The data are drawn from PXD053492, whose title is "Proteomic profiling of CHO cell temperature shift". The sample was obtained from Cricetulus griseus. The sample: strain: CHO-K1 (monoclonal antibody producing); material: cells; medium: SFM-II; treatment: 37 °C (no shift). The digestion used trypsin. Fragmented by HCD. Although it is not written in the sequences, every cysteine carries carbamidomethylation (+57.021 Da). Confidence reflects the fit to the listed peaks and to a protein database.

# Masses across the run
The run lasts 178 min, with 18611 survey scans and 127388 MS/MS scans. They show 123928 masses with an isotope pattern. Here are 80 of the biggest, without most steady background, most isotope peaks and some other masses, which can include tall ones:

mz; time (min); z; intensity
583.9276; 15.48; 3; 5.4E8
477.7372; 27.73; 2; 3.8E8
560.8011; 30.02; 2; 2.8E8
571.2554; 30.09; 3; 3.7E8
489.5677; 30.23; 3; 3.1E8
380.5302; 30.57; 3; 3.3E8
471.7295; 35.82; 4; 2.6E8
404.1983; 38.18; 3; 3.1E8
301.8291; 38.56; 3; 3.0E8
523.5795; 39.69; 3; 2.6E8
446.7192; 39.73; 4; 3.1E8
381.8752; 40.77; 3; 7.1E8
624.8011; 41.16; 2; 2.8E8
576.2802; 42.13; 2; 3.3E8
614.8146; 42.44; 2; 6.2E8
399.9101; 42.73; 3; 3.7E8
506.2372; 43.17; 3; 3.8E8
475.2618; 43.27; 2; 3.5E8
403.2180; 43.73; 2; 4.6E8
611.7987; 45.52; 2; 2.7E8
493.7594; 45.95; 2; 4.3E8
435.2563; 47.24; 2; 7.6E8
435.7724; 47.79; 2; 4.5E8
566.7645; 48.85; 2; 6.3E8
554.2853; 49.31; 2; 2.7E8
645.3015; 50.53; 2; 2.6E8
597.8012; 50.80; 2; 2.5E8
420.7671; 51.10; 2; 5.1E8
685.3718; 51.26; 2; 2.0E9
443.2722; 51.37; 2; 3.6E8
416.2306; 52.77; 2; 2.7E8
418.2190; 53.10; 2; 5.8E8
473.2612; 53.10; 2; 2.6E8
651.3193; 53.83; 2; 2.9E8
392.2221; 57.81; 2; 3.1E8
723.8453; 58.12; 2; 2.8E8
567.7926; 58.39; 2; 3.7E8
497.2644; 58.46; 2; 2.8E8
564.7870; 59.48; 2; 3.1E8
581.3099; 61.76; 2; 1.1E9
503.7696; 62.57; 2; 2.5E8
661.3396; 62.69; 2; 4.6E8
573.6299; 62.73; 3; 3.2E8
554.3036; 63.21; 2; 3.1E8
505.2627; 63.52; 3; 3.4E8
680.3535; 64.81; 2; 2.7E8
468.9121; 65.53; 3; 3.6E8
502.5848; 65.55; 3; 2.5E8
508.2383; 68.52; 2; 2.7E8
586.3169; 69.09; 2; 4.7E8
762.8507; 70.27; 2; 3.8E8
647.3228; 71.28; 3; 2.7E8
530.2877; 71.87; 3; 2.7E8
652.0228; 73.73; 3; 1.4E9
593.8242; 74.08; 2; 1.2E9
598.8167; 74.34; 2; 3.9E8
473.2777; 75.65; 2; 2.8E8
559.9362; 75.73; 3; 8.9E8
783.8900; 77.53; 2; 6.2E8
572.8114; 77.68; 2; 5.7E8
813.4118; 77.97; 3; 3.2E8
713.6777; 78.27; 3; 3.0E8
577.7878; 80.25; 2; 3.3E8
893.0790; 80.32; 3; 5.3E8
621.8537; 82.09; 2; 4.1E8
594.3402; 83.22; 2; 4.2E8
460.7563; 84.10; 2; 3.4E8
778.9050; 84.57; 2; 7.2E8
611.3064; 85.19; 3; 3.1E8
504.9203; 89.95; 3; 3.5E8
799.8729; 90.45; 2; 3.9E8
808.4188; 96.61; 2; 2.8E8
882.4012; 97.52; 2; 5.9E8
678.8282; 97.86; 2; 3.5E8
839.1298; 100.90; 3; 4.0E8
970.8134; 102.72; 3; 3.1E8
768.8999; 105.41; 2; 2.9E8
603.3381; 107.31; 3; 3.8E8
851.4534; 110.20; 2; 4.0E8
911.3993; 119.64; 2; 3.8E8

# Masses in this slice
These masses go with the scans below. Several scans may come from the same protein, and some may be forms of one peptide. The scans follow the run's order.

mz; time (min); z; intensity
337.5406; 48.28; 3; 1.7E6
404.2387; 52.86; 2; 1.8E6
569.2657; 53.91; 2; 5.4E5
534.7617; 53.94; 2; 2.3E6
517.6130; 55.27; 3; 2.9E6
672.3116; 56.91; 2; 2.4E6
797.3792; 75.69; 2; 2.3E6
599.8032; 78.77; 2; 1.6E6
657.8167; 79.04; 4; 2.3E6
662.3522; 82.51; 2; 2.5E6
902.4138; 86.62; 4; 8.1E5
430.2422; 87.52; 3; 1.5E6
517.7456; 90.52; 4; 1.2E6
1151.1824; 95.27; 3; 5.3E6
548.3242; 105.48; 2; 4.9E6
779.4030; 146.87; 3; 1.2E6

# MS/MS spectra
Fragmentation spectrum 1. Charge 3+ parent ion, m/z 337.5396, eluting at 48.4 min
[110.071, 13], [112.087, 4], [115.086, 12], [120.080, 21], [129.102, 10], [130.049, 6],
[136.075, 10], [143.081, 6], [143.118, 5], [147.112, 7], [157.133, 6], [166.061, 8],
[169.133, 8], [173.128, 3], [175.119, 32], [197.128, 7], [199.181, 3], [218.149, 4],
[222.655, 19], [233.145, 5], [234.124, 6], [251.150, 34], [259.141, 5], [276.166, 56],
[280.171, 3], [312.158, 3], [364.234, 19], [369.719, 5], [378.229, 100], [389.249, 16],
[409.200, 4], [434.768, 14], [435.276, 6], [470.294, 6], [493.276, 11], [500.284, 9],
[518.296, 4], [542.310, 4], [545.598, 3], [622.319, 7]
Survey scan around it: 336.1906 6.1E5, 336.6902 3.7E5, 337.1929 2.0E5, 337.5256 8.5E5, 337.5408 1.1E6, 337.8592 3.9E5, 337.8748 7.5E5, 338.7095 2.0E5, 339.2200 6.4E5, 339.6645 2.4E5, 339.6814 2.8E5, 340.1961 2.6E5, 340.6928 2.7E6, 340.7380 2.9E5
Best match: AAIPVDLRR (prob. 0.99)
Protein: General transcription factor 3C polypeptide 5 isoform X5 (Gtf3c5, A0A9J7JMF5)
Peak assignments: 378.229 y6++; 175.119 y1; 222.655 y3++; 434.768 y7++; 115.086 a2; 470.294 y8++; 143.081 b2; 369.719 y6-NH3++; 112.087 imm R-NH3; 280.171 y4++
Likely interfering peptide: IHLEELTR, 3+, precursor 337.53. Ions: 251.150 b2; 276.166 y2; 364.234 b3; 389.249 y3; 493.276 b4; 518.296 y4; 622.319 b5

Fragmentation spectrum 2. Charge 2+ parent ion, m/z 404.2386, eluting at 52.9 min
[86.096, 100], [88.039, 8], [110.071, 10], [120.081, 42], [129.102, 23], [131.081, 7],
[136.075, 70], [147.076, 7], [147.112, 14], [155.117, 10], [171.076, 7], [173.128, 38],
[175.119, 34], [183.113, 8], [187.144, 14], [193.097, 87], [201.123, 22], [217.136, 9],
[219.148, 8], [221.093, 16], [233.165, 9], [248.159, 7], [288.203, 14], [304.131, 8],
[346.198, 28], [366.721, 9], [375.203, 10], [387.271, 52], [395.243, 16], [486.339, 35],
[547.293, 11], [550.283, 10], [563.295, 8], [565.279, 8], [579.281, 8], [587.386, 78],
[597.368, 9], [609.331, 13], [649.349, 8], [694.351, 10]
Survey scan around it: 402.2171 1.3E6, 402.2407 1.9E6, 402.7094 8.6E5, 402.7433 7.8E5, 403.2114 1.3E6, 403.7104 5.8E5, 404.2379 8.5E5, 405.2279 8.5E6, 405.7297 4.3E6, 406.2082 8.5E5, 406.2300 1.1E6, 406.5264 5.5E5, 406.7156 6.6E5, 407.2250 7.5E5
Best match: GYTVVLR (prob. 0.98)
Protein: Essential for reactive oxygen species protein (I79_002440, G3GXF0)
Peak assignments: 86.096 imm L/I; 193.097 a2; 587.386 y5; 136.075 imm Y; 387.271 y3; 173.128 internal TV-CO; 486.339 y4; 175.119 y1; 201.123 internal TV; 221.093 b2; 288.203 y2; 366.721 y6-H2O++; 304.131 b3-H2O; 183.113 internal TV-H2O

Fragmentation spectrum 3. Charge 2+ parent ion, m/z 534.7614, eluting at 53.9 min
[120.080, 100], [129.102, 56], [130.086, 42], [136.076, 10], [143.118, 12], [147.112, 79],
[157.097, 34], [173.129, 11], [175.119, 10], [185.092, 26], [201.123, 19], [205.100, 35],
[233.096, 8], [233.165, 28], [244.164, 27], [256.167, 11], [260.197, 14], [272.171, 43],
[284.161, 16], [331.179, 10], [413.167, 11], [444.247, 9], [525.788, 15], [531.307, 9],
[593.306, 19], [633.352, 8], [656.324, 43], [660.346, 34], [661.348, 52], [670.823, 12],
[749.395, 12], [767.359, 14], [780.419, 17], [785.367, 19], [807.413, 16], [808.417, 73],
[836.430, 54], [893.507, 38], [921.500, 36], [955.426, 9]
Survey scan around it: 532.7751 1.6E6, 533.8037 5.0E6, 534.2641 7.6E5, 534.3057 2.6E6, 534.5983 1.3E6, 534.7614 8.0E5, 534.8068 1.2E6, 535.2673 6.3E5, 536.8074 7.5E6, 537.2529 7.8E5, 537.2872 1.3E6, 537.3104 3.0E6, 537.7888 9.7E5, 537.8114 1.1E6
Best match: [+42.0106]-AAVEPDAEPK (prob. 0.99)
Protein: General transcription factor 3C polypeptide 5 isoform X5 (Gtf3c5, A0A9J7JMF5)
Peak assignments: 147.112 y1; 129.102 y1-H2O; 656.324 y6; 130.086 y1-NH3; 157.097 a2; 244.164 y2; 185.092 b2; 785.367 y7; 284.161 b3; 767.359 y7-H2O; 413.167 internal EPDA; 256.167 a3; 444.247 y4

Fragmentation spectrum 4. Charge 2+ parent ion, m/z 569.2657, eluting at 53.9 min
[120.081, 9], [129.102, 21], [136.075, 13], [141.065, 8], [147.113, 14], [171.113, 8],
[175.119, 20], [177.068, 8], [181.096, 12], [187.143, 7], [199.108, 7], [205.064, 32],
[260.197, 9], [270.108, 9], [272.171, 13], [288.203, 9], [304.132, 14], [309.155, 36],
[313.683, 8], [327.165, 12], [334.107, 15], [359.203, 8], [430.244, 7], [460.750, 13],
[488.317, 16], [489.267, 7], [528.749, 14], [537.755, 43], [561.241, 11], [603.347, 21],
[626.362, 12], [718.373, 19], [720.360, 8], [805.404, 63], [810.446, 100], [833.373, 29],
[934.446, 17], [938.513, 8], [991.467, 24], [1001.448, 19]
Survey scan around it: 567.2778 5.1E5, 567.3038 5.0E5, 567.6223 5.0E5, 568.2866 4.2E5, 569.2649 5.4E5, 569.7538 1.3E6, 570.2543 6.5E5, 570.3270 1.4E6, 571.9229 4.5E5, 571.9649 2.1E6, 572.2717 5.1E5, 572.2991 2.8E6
Best match: ASMQAEMELK (prob. 0.90)
Protein: IRF4-binding protein (Def6, A0A9J7KDS9)
Peak assignments: 129.102 y1-H2O; 147.113 y1; 260.197 y2; 720.360 y6; 141.065 b2-H2O
Likely interfering peptide: M[+15.9949]GESDDSILR, 2+, precursor 569.75. Ions: 175.119 y1; 205.064 b2; 288.203 y2; 334.107 b3; 488.317 y4; 603.347 y5; 718.373 y6; 805.404 y7; 934.446 y8; 991.467 y9

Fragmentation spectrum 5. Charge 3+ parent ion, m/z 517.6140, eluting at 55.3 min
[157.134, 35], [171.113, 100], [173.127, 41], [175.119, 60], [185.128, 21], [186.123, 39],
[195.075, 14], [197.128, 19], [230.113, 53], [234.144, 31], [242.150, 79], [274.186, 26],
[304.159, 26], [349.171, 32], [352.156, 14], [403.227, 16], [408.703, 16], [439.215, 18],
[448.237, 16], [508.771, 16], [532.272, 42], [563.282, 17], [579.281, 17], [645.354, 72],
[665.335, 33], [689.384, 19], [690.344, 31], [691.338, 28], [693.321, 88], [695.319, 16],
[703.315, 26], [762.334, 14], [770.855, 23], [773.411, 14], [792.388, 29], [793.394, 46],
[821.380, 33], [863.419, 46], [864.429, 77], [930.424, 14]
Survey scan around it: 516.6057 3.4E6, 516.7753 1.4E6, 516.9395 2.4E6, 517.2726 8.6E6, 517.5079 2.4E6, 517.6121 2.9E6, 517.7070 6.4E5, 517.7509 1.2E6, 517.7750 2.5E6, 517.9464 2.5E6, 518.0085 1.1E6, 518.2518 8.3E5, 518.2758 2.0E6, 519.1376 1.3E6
Best match: SLQHAQLQLEEVR (prob. 0.99)
Protein: IRF4-binding protein (Def6, A0A9J7KDS9)
Peak assignments: 645.354 y5; 175.119 y1; 532.272 y4; 173.127 a2; 665.335 b6; 274.186 y2; 403.227 y3; 773.411 y6
Likely interfering peptide: GLAVNMVDSK, 2+, precursor 517.27. Ions: 171.113 b2; 234.144 y2; 242.150 b3; 349.171 y3; 448.237 y4; 579.281 y5; 693.321 y6; 792.388 y7

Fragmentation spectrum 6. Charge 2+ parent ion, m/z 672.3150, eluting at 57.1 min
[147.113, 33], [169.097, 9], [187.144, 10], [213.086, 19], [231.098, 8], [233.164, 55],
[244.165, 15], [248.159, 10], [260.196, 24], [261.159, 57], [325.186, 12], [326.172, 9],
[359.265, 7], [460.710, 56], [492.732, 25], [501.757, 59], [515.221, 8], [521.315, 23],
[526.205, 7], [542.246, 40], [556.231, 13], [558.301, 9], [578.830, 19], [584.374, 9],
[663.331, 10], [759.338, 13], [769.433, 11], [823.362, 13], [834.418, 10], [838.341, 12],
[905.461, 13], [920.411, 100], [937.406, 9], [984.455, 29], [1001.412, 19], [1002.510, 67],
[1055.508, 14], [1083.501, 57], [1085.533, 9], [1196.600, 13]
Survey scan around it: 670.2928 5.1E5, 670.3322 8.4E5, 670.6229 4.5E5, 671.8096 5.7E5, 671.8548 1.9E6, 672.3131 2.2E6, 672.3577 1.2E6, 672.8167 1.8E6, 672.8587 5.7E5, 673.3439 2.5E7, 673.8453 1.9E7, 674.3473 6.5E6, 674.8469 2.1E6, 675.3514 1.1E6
Best match: LFYPCQASETK (prob. 0.99)
Protein: 1-alkyl-2-acetylglycerophosphocholine esterase (H671_2g6450, A0A061IHN3)
Peak assignments: 920.411 y8; 261.159 b2; 460.710 y8++; 233.164 a2; 542.246 y9++; 147.113 y1; 823.362 y7; 663.331 y6; 248.159 y2
Likely interfering peptide: ADDGRPFPQVIK, 2+, precursor 671.86. Ions: 260.196 y2; 359.265 y3; 515.221 b5; 584.374 y5; 759.338 b7; 984.455 b9; 1196.600 b11

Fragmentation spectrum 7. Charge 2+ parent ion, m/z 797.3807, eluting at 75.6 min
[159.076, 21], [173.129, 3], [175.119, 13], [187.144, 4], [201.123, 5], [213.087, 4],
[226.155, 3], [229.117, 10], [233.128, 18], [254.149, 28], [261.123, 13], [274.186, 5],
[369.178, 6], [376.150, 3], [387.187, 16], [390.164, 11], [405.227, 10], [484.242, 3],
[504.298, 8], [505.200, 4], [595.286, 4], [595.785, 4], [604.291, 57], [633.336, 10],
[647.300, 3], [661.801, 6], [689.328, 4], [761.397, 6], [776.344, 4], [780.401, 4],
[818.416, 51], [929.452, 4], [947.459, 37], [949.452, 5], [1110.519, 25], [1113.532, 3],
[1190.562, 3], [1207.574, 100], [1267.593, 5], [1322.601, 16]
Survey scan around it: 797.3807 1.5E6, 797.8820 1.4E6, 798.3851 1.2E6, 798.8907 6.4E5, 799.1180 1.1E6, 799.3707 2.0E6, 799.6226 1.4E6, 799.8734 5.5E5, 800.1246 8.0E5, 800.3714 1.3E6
Best match: GTLDPYEGQEVMVR (prob. 0.99)
Protein: 1-alkyl-2-acetylglycerophosphocholine esterase (H671_2g6450, A0A061IHN3)
Peak assignments: 1207.574 y10; 604.291 y10++; 818.416 y7; 947.459 y8; 254.149 b3-H2O; 1110.519 y9; 159.076 b2; 233.128 internal PY-CO; 1322.601 y11; 387.187 b4; 261.123 internal PY; 175.119 y1; 390.164 internal PYE; 633.336 y5; 229.117 internal LD; 405.227 y3; 504.298 y4; 661.801 y11++; 761.397 y6; 369.178 b4-H2O; 274.186 y2; 201.123 internal LD-CO; 929.452 y8-H2O; 776.344 b7; 595.785 y10-H2O++ 13C; 595.286 y10-H2O++; 213.087 internal DP; 484.242 b5; 376.150 internal DPY; 647.300 b6

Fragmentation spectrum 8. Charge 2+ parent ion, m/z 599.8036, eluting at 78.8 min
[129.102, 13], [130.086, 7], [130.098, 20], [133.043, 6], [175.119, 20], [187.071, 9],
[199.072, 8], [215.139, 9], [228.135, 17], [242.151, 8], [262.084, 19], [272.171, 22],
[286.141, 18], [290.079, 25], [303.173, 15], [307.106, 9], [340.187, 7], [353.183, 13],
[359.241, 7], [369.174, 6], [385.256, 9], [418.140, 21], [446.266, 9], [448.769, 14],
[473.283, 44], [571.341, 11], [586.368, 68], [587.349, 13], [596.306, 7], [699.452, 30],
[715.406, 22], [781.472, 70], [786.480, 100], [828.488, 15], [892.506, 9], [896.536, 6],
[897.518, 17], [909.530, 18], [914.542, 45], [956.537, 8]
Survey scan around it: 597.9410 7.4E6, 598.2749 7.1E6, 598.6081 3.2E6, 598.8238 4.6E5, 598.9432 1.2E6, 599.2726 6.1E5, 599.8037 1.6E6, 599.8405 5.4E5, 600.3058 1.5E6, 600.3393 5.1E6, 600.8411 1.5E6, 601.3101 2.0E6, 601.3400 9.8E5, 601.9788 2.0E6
Best match: CEQPLWIPR (prob. 0.99)
Protein: 1-alkyl-2-acetylglycerophosphocholine esterase (H671_2g6450, A0A061IHN3)
Peak assignments: 781.472 y6; 290.079 b2; 272.171 y2; 418.140 b3; 175.119 y1; 262.084 a2; 909.530 y7; 571.341 y4; 385.256 y3; 892.506 y7-NH3; 133.043 a1

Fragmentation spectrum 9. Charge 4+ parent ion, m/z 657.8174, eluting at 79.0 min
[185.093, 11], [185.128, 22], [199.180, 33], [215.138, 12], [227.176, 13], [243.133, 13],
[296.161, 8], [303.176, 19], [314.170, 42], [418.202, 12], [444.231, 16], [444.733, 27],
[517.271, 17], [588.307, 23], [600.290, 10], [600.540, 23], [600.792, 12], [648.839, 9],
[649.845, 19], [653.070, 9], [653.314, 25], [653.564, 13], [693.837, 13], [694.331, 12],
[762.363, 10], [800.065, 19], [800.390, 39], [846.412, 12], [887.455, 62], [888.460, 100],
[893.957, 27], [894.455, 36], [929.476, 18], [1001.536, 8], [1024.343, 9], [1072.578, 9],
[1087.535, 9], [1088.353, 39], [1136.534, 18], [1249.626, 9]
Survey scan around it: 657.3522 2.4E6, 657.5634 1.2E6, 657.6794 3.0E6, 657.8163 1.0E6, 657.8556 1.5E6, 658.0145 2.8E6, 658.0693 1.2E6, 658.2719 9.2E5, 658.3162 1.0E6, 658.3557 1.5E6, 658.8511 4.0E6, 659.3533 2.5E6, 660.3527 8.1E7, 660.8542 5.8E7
Best match: QTPQESQHTESLEEEWIPFRR selected as M+1 (prob. 0.25)
Protein: 1-alkyl-2-acetylglycerophosphocholine esterase (H671_2g6450, A0A061IHN3), if the peptide is right
Peak assignments: 653.314 parent-NH3++++; 600.540 y19++++ 13C; 800.065 y19+++; 653.564 parent-NH3++++ 13C; 600.792 y19++++ 13C2; 846.412 y13++; 600.290 y19++++; 653.070 parent-H2O++++

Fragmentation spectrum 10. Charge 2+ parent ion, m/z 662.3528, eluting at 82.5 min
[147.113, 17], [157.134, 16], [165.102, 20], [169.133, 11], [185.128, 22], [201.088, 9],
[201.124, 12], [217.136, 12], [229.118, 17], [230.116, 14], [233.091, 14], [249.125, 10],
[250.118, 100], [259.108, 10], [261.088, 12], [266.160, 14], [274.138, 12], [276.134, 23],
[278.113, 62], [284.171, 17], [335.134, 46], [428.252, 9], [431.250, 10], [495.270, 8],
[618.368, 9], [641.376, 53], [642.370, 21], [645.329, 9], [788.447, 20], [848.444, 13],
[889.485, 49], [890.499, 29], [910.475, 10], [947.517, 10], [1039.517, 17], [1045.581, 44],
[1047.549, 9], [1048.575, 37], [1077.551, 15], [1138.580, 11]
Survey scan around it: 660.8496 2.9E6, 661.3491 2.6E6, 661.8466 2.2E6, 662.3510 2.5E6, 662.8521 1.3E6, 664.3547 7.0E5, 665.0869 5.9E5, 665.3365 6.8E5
Best match: FQTVETINLMK (prob. 0.90)
Protein: 1-alkyl-2-acetylglycerophosphocholine esterase (H671_2g6450, A0A061IHN3)
Peak assignments: 1048.575 y9; 276.134 b2; 147.113 y1; 848.444 y7; 259.108 b2-NH3; 947.517 y8; 618.368 y5
Likely interfering peptide: NYGVTFPIFHK, 2+, precursor 661.85. Ions: 278.113 b2; 284.171 y2; 335.134 b3; 641.376 y5; 788.447 y6; 1039.517 b9; 1045.581 y9

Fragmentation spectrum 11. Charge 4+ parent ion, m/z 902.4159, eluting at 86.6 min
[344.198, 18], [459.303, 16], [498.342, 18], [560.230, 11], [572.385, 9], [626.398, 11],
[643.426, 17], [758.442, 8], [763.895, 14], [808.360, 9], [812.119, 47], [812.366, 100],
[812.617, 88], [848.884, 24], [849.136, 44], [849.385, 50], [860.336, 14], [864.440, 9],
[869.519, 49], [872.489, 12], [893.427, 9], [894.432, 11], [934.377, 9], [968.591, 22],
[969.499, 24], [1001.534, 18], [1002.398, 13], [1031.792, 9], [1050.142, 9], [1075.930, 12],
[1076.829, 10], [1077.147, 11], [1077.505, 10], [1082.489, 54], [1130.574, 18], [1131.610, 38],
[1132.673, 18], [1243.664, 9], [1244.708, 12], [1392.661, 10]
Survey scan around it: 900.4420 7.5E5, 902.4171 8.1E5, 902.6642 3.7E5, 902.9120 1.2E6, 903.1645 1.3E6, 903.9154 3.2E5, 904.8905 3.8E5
Best match: ITFPGCFTNSCCSHPLSNPGELEENDAIGVKR (prob. 0.90)
Protein: Isopentenyl-diphosphate Delta-isomerase 1 (Idi1, G3GR90)
Peak assignments: 812.366 y29++++ 13C; 812.617 y29++++ 13C2; 1082.489 y29+++; 849.385 y30++++ 13C2; 812.119 y29++++; 849.136 y30++++ 13C; 848.884 y30++++; 969.499 y18++; 344.198 b3-H2O; 1001.534 y9; 1130.574 y10; 643.426 y6; 459.303 y4; 763.895 y14++; 872.489 y8; 626.398 y6-NH3; 1392.661 y25++; 1050.142 y28+++; 864.440 y16++; 1243.664 y11; 572.385 y5; 758.442 y7

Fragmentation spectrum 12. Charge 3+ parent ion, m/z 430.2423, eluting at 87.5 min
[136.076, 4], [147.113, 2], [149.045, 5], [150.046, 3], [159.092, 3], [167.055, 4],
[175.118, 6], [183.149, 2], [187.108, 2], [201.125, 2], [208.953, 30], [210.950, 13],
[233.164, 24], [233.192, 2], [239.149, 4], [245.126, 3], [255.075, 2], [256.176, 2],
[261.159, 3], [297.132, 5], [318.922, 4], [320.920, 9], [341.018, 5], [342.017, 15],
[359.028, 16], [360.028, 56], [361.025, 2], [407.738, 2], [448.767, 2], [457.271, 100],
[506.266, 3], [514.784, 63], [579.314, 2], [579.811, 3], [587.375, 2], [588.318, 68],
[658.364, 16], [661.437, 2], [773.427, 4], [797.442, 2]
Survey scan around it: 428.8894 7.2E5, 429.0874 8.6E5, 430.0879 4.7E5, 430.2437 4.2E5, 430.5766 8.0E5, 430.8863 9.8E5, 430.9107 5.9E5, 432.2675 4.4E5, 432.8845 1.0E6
Best match: LFDVRPIWSR (prob. 0.99)
Protein: General transcription factor 3C polypeptide 5 isoform X5 (Gtf3c5, A0A9J7JMF5)
Peak assignments: 457.271 y7++; 588.318 y9++; 514.784 y8++; 233.164 a2; 658.364 y5; 175.118 y1; 159.092 imm W; 245.126 y2-NH3; 579.811 y9-NH3++; 506.266 y8-NH3++; 261.159 b2; 579.314 y9-H2O++; 256.176 internal VR; 407.738 y6++; 797.442 y6-NH3

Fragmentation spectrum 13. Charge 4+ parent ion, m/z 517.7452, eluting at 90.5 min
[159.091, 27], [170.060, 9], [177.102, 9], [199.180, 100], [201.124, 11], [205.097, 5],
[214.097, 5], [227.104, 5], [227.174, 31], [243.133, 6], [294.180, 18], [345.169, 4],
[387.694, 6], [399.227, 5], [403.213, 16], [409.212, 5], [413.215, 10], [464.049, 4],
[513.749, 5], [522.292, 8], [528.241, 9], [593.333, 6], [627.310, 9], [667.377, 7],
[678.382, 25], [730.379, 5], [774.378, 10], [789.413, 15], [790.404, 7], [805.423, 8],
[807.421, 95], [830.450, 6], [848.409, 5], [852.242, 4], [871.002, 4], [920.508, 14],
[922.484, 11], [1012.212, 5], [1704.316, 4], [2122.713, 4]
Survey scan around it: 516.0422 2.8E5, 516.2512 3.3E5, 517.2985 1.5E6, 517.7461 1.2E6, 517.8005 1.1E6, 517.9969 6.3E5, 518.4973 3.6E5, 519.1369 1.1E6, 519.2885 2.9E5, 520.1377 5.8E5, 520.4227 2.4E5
Best match: WWDNLNHLSQFVDHEK (prob. 0.90)
Protein: Isopentenyl-diphosphate Delta-isomerase 1 (Idi1, G3GR90)
Peak assignments: 159.091 imm W; 774.378 y6; 413.215 y3; 528.241 y4; 627.310 y5; 387.694 y6++; 848.409 y14++; 345.169 a2
Likely interfering peptide: LIEGVLDFK, 2+, precursor 517.30. Ions: 227.174 b2; 294.180 y2; 522.292 y4; 678.382 y6; 807.421 y7; 920.508 y8

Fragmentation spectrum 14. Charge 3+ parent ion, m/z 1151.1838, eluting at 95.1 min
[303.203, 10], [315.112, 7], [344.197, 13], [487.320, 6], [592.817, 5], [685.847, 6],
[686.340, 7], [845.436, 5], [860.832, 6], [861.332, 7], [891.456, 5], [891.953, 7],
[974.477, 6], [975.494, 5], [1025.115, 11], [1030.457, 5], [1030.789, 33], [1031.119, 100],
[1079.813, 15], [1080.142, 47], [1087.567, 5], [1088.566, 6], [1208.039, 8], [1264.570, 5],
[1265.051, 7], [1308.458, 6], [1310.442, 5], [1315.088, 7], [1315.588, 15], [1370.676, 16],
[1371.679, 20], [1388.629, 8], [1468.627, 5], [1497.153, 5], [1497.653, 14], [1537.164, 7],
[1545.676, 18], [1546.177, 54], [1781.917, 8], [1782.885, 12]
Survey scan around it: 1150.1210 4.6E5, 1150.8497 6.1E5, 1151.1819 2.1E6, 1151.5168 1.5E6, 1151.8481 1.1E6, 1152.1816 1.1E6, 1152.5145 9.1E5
Against scan 11, this peptide measures about 155.10 Da lighter. Moved by the same mass, divided by the ion's charge: that scan's y18++ to 891.953 (y17++ here), y25++ to 1315.088 (y24++ here), y29+++ to 1030.789 (y28+++ here).
Best match: ITFPGCFTNSCCSHPLSN[+0.9840]PGELEENDAIGVK (prob. 0.65); or ITFPGCFTN[+0.9840]SCCSHPLSNPGELEENDAIGVK (prob. 0.15)
The site of the modification is ambiguous.
Protein: Isopentenyl-diphosphate Delta-isomerase 1 (Idi1, G3GR90), if the peptide is right
Peak assignments, assuming the first: 1031.119 y28+++ 13C; 1546.177 y28++ 13C; 1080.142 y29+++ 13C; 1030.789 y28+++; 1371.679 y13 13C; 1545.676 y28++; 1370.676 y13; 1315.588 y24++ 13C; 1079.813 y29+++; 1497.653 y27++ 13C; 344.197 b3-H2O; 1782.885 y17; 303.203 y3; 1388.629 y25++; 315.112 internal PGC; 891.953 y17++; 1315.088 y24++; 1537.164 y28-NH3++; 487.320 y5; 685.847 y13++; 1088.566 y10 13C; 974.477 y9; 1264.570 y23++; 1497.153 y27++; 1087.567 y10; 845.436 y8; 1468.627 y26++

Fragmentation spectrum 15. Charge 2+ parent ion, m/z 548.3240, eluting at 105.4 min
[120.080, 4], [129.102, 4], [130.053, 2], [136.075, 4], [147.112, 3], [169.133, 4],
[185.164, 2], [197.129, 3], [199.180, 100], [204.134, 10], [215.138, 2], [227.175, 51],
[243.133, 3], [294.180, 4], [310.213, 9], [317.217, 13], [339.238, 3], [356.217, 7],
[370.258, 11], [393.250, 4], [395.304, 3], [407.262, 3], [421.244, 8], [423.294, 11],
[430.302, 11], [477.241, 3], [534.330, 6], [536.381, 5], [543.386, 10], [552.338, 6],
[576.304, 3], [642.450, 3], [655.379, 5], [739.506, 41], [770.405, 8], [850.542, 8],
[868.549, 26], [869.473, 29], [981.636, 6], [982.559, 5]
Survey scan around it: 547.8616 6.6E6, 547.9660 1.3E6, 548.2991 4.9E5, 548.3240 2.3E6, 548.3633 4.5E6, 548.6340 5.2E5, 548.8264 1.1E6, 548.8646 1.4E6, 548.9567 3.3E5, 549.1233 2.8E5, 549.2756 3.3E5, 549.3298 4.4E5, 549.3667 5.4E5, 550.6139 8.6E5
Best match: IIVDTFLFK (prob. 0.99)
Protein: Isopentenyl-diphosphate Delta-isomerase 1 (Idi1, G3GR90)
Peak assignments: 199.180 a2; 227.175 b2; 869.473 y7; 770.405 y6; 982.559 y8; 655.379 y5; 129.102 y1-H2O; 294.180 y2; 120.080 imm F; 147.112 y1; 407.262 y3
Likely interfering peptide: LLEPVLLLGK, 2+, precursor 547.86. Ions: 204.134 y2; 317.217 y3; 356.217 b3; 430.302 y4; 543.386 y5; 552.338 b5; 642.450 y6; 739.506 y7; 868.549 y8; 981.636 y9

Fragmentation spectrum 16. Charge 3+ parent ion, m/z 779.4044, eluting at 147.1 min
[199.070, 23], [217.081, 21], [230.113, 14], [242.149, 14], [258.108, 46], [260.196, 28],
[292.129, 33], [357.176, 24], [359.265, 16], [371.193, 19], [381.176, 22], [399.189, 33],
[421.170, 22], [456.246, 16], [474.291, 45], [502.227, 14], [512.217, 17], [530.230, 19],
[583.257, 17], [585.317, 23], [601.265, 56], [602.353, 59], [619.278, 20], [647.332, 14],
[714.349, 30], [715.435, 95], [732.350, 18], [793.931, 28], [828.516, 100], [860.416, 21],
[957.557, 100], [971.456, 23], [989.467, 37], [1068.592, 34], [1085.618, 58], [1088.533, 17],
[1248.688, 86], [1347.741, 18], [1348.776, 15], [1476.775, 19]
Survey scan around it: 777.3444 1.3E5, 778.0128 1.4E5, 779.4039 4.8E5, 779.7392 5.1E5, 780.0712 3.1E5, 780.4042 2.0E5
Best match: ESLSMAIQEVYQELIQDVLK (prob. 0.99)
Protein: IRF4-binding protein (Def6, A0A9J7KDS9)
Peak assignments: 828.516 y7; 957.557 y8; 715.435 y6; 1248.688 y10; 602.353 y5; 1085.618 y9; 601.265 b6-H2O; 258.108 internal QE; 474.291 y4; 989.467 b9; 1068.592 y9-NH3; 292.129 internal YQ; 399.189 b4-H2O; 714.349 b7-H2O; 793.931 y13-H2O++; 260.196 y2; 357.176 internal QEV; 971.456 b9-H2O; 199.070 b2-H2O; 585.317 y5-NH3; 421.170 internal YQE; 860.416 b8; 217.081 b2; 619.278 b6; 371.193 internal IQE; 1476.775 y12; 530.230 b5-H2O; 732.350 b7; 1347.741 y11; 1088.533 b10; 359.265 y3; 456.246 internal IQDV; 242.149 internal IQ; 230.113 internal QE-CO

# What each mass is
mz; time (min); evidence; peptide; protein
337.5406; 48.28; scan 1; AAIPVDLRR; Gtf3c5
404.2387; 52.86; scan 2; GYTVVLR; Essential for reactive oxygen species protein (G3GXF0)
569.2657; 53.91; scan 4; ASMQAEMELK; Def6
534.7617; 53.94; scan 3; [+42.0106]-AAVEPDAEPK; Gtf3c5
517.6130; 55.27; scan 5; SLQHAQLQLEEVR; Def6
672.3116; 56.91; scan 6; LFYPCQASETK; 1-alkyl-2-acetylglycerophosphocholine esterase (A0A061IHN3)
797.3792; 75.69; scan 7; GTLDPYEGQEVMVR; 1-alkyl-2-acetylglycerophosphocholine esterase (A0A061IHN3)
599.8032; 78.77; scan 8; CEQPLWIPR; 1-alkyl-2-acetylglycerophosphocholine esterase (A0A061IHN3)
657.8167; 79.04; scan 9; QTPQESQHTESLEEEWIPFRR selected as M+1 (only a guess); 1-alkyl-2-acetylglycerophosphocholine esterase (A0A061IHN3), if the peptide is right
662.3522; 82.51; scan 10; FQTVETINLMK; 1-alkyl-2-acetylglycerophosphocholine esterase (A0A061IHN3)
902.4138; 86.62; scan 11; ITFPGCFTNSCCSHPLSNPGELEENDAIGVKR; Idi1
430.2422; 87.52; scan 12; LFDVRPIWSR; Gtf3c5
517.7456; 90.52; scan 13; WWDNLNHLSQFVDHEK; Idi1
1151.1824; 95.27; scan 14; ITFPGCFTNSCCSHPLSN[+0.9840]PGELEENDAIGVK (uncertain); Idi1, if the peptide is right
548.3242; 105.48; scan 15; IIVDTFLFK; Idi1
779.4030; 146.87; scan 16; ESLSMAIQEVYQELIQDVLK; Def6

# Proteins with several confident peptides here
- Scans 1, 3 and 12: 3 peptides of General transcription factor 3C polypeptide 5 isoform X5 (Gtf3c5, A0A9J7JMF5). These scans cover residues 2-20 and 278-287 of its 539 residues.
- Scans 4, 5 and 16: 3 peptides of IRF4-binding protein (Def6, A0A9J7KDS9). These scans cover residues 204-223, 412-421 and 508-520 of its 634 residues.
- Scans 6, 7, 8 and 10: 4 peptides of 1-alkyl-2-acetylglycerophosphocholine esterase (H671_2g6450, A0A061IHN3). These scans cover residues 60-79, 308-318 and 361-374 of its 617 residues. Scan 9 may belong here too.
- Scans 11, 13 and 15: 3 peptides of Isopentenyl-diphosphate Delta-isomerase 1 (Idi1, G3GR90). These scans cover residues 133-164 and 257-281 of its 285 residues. Scan 14 may belong here too.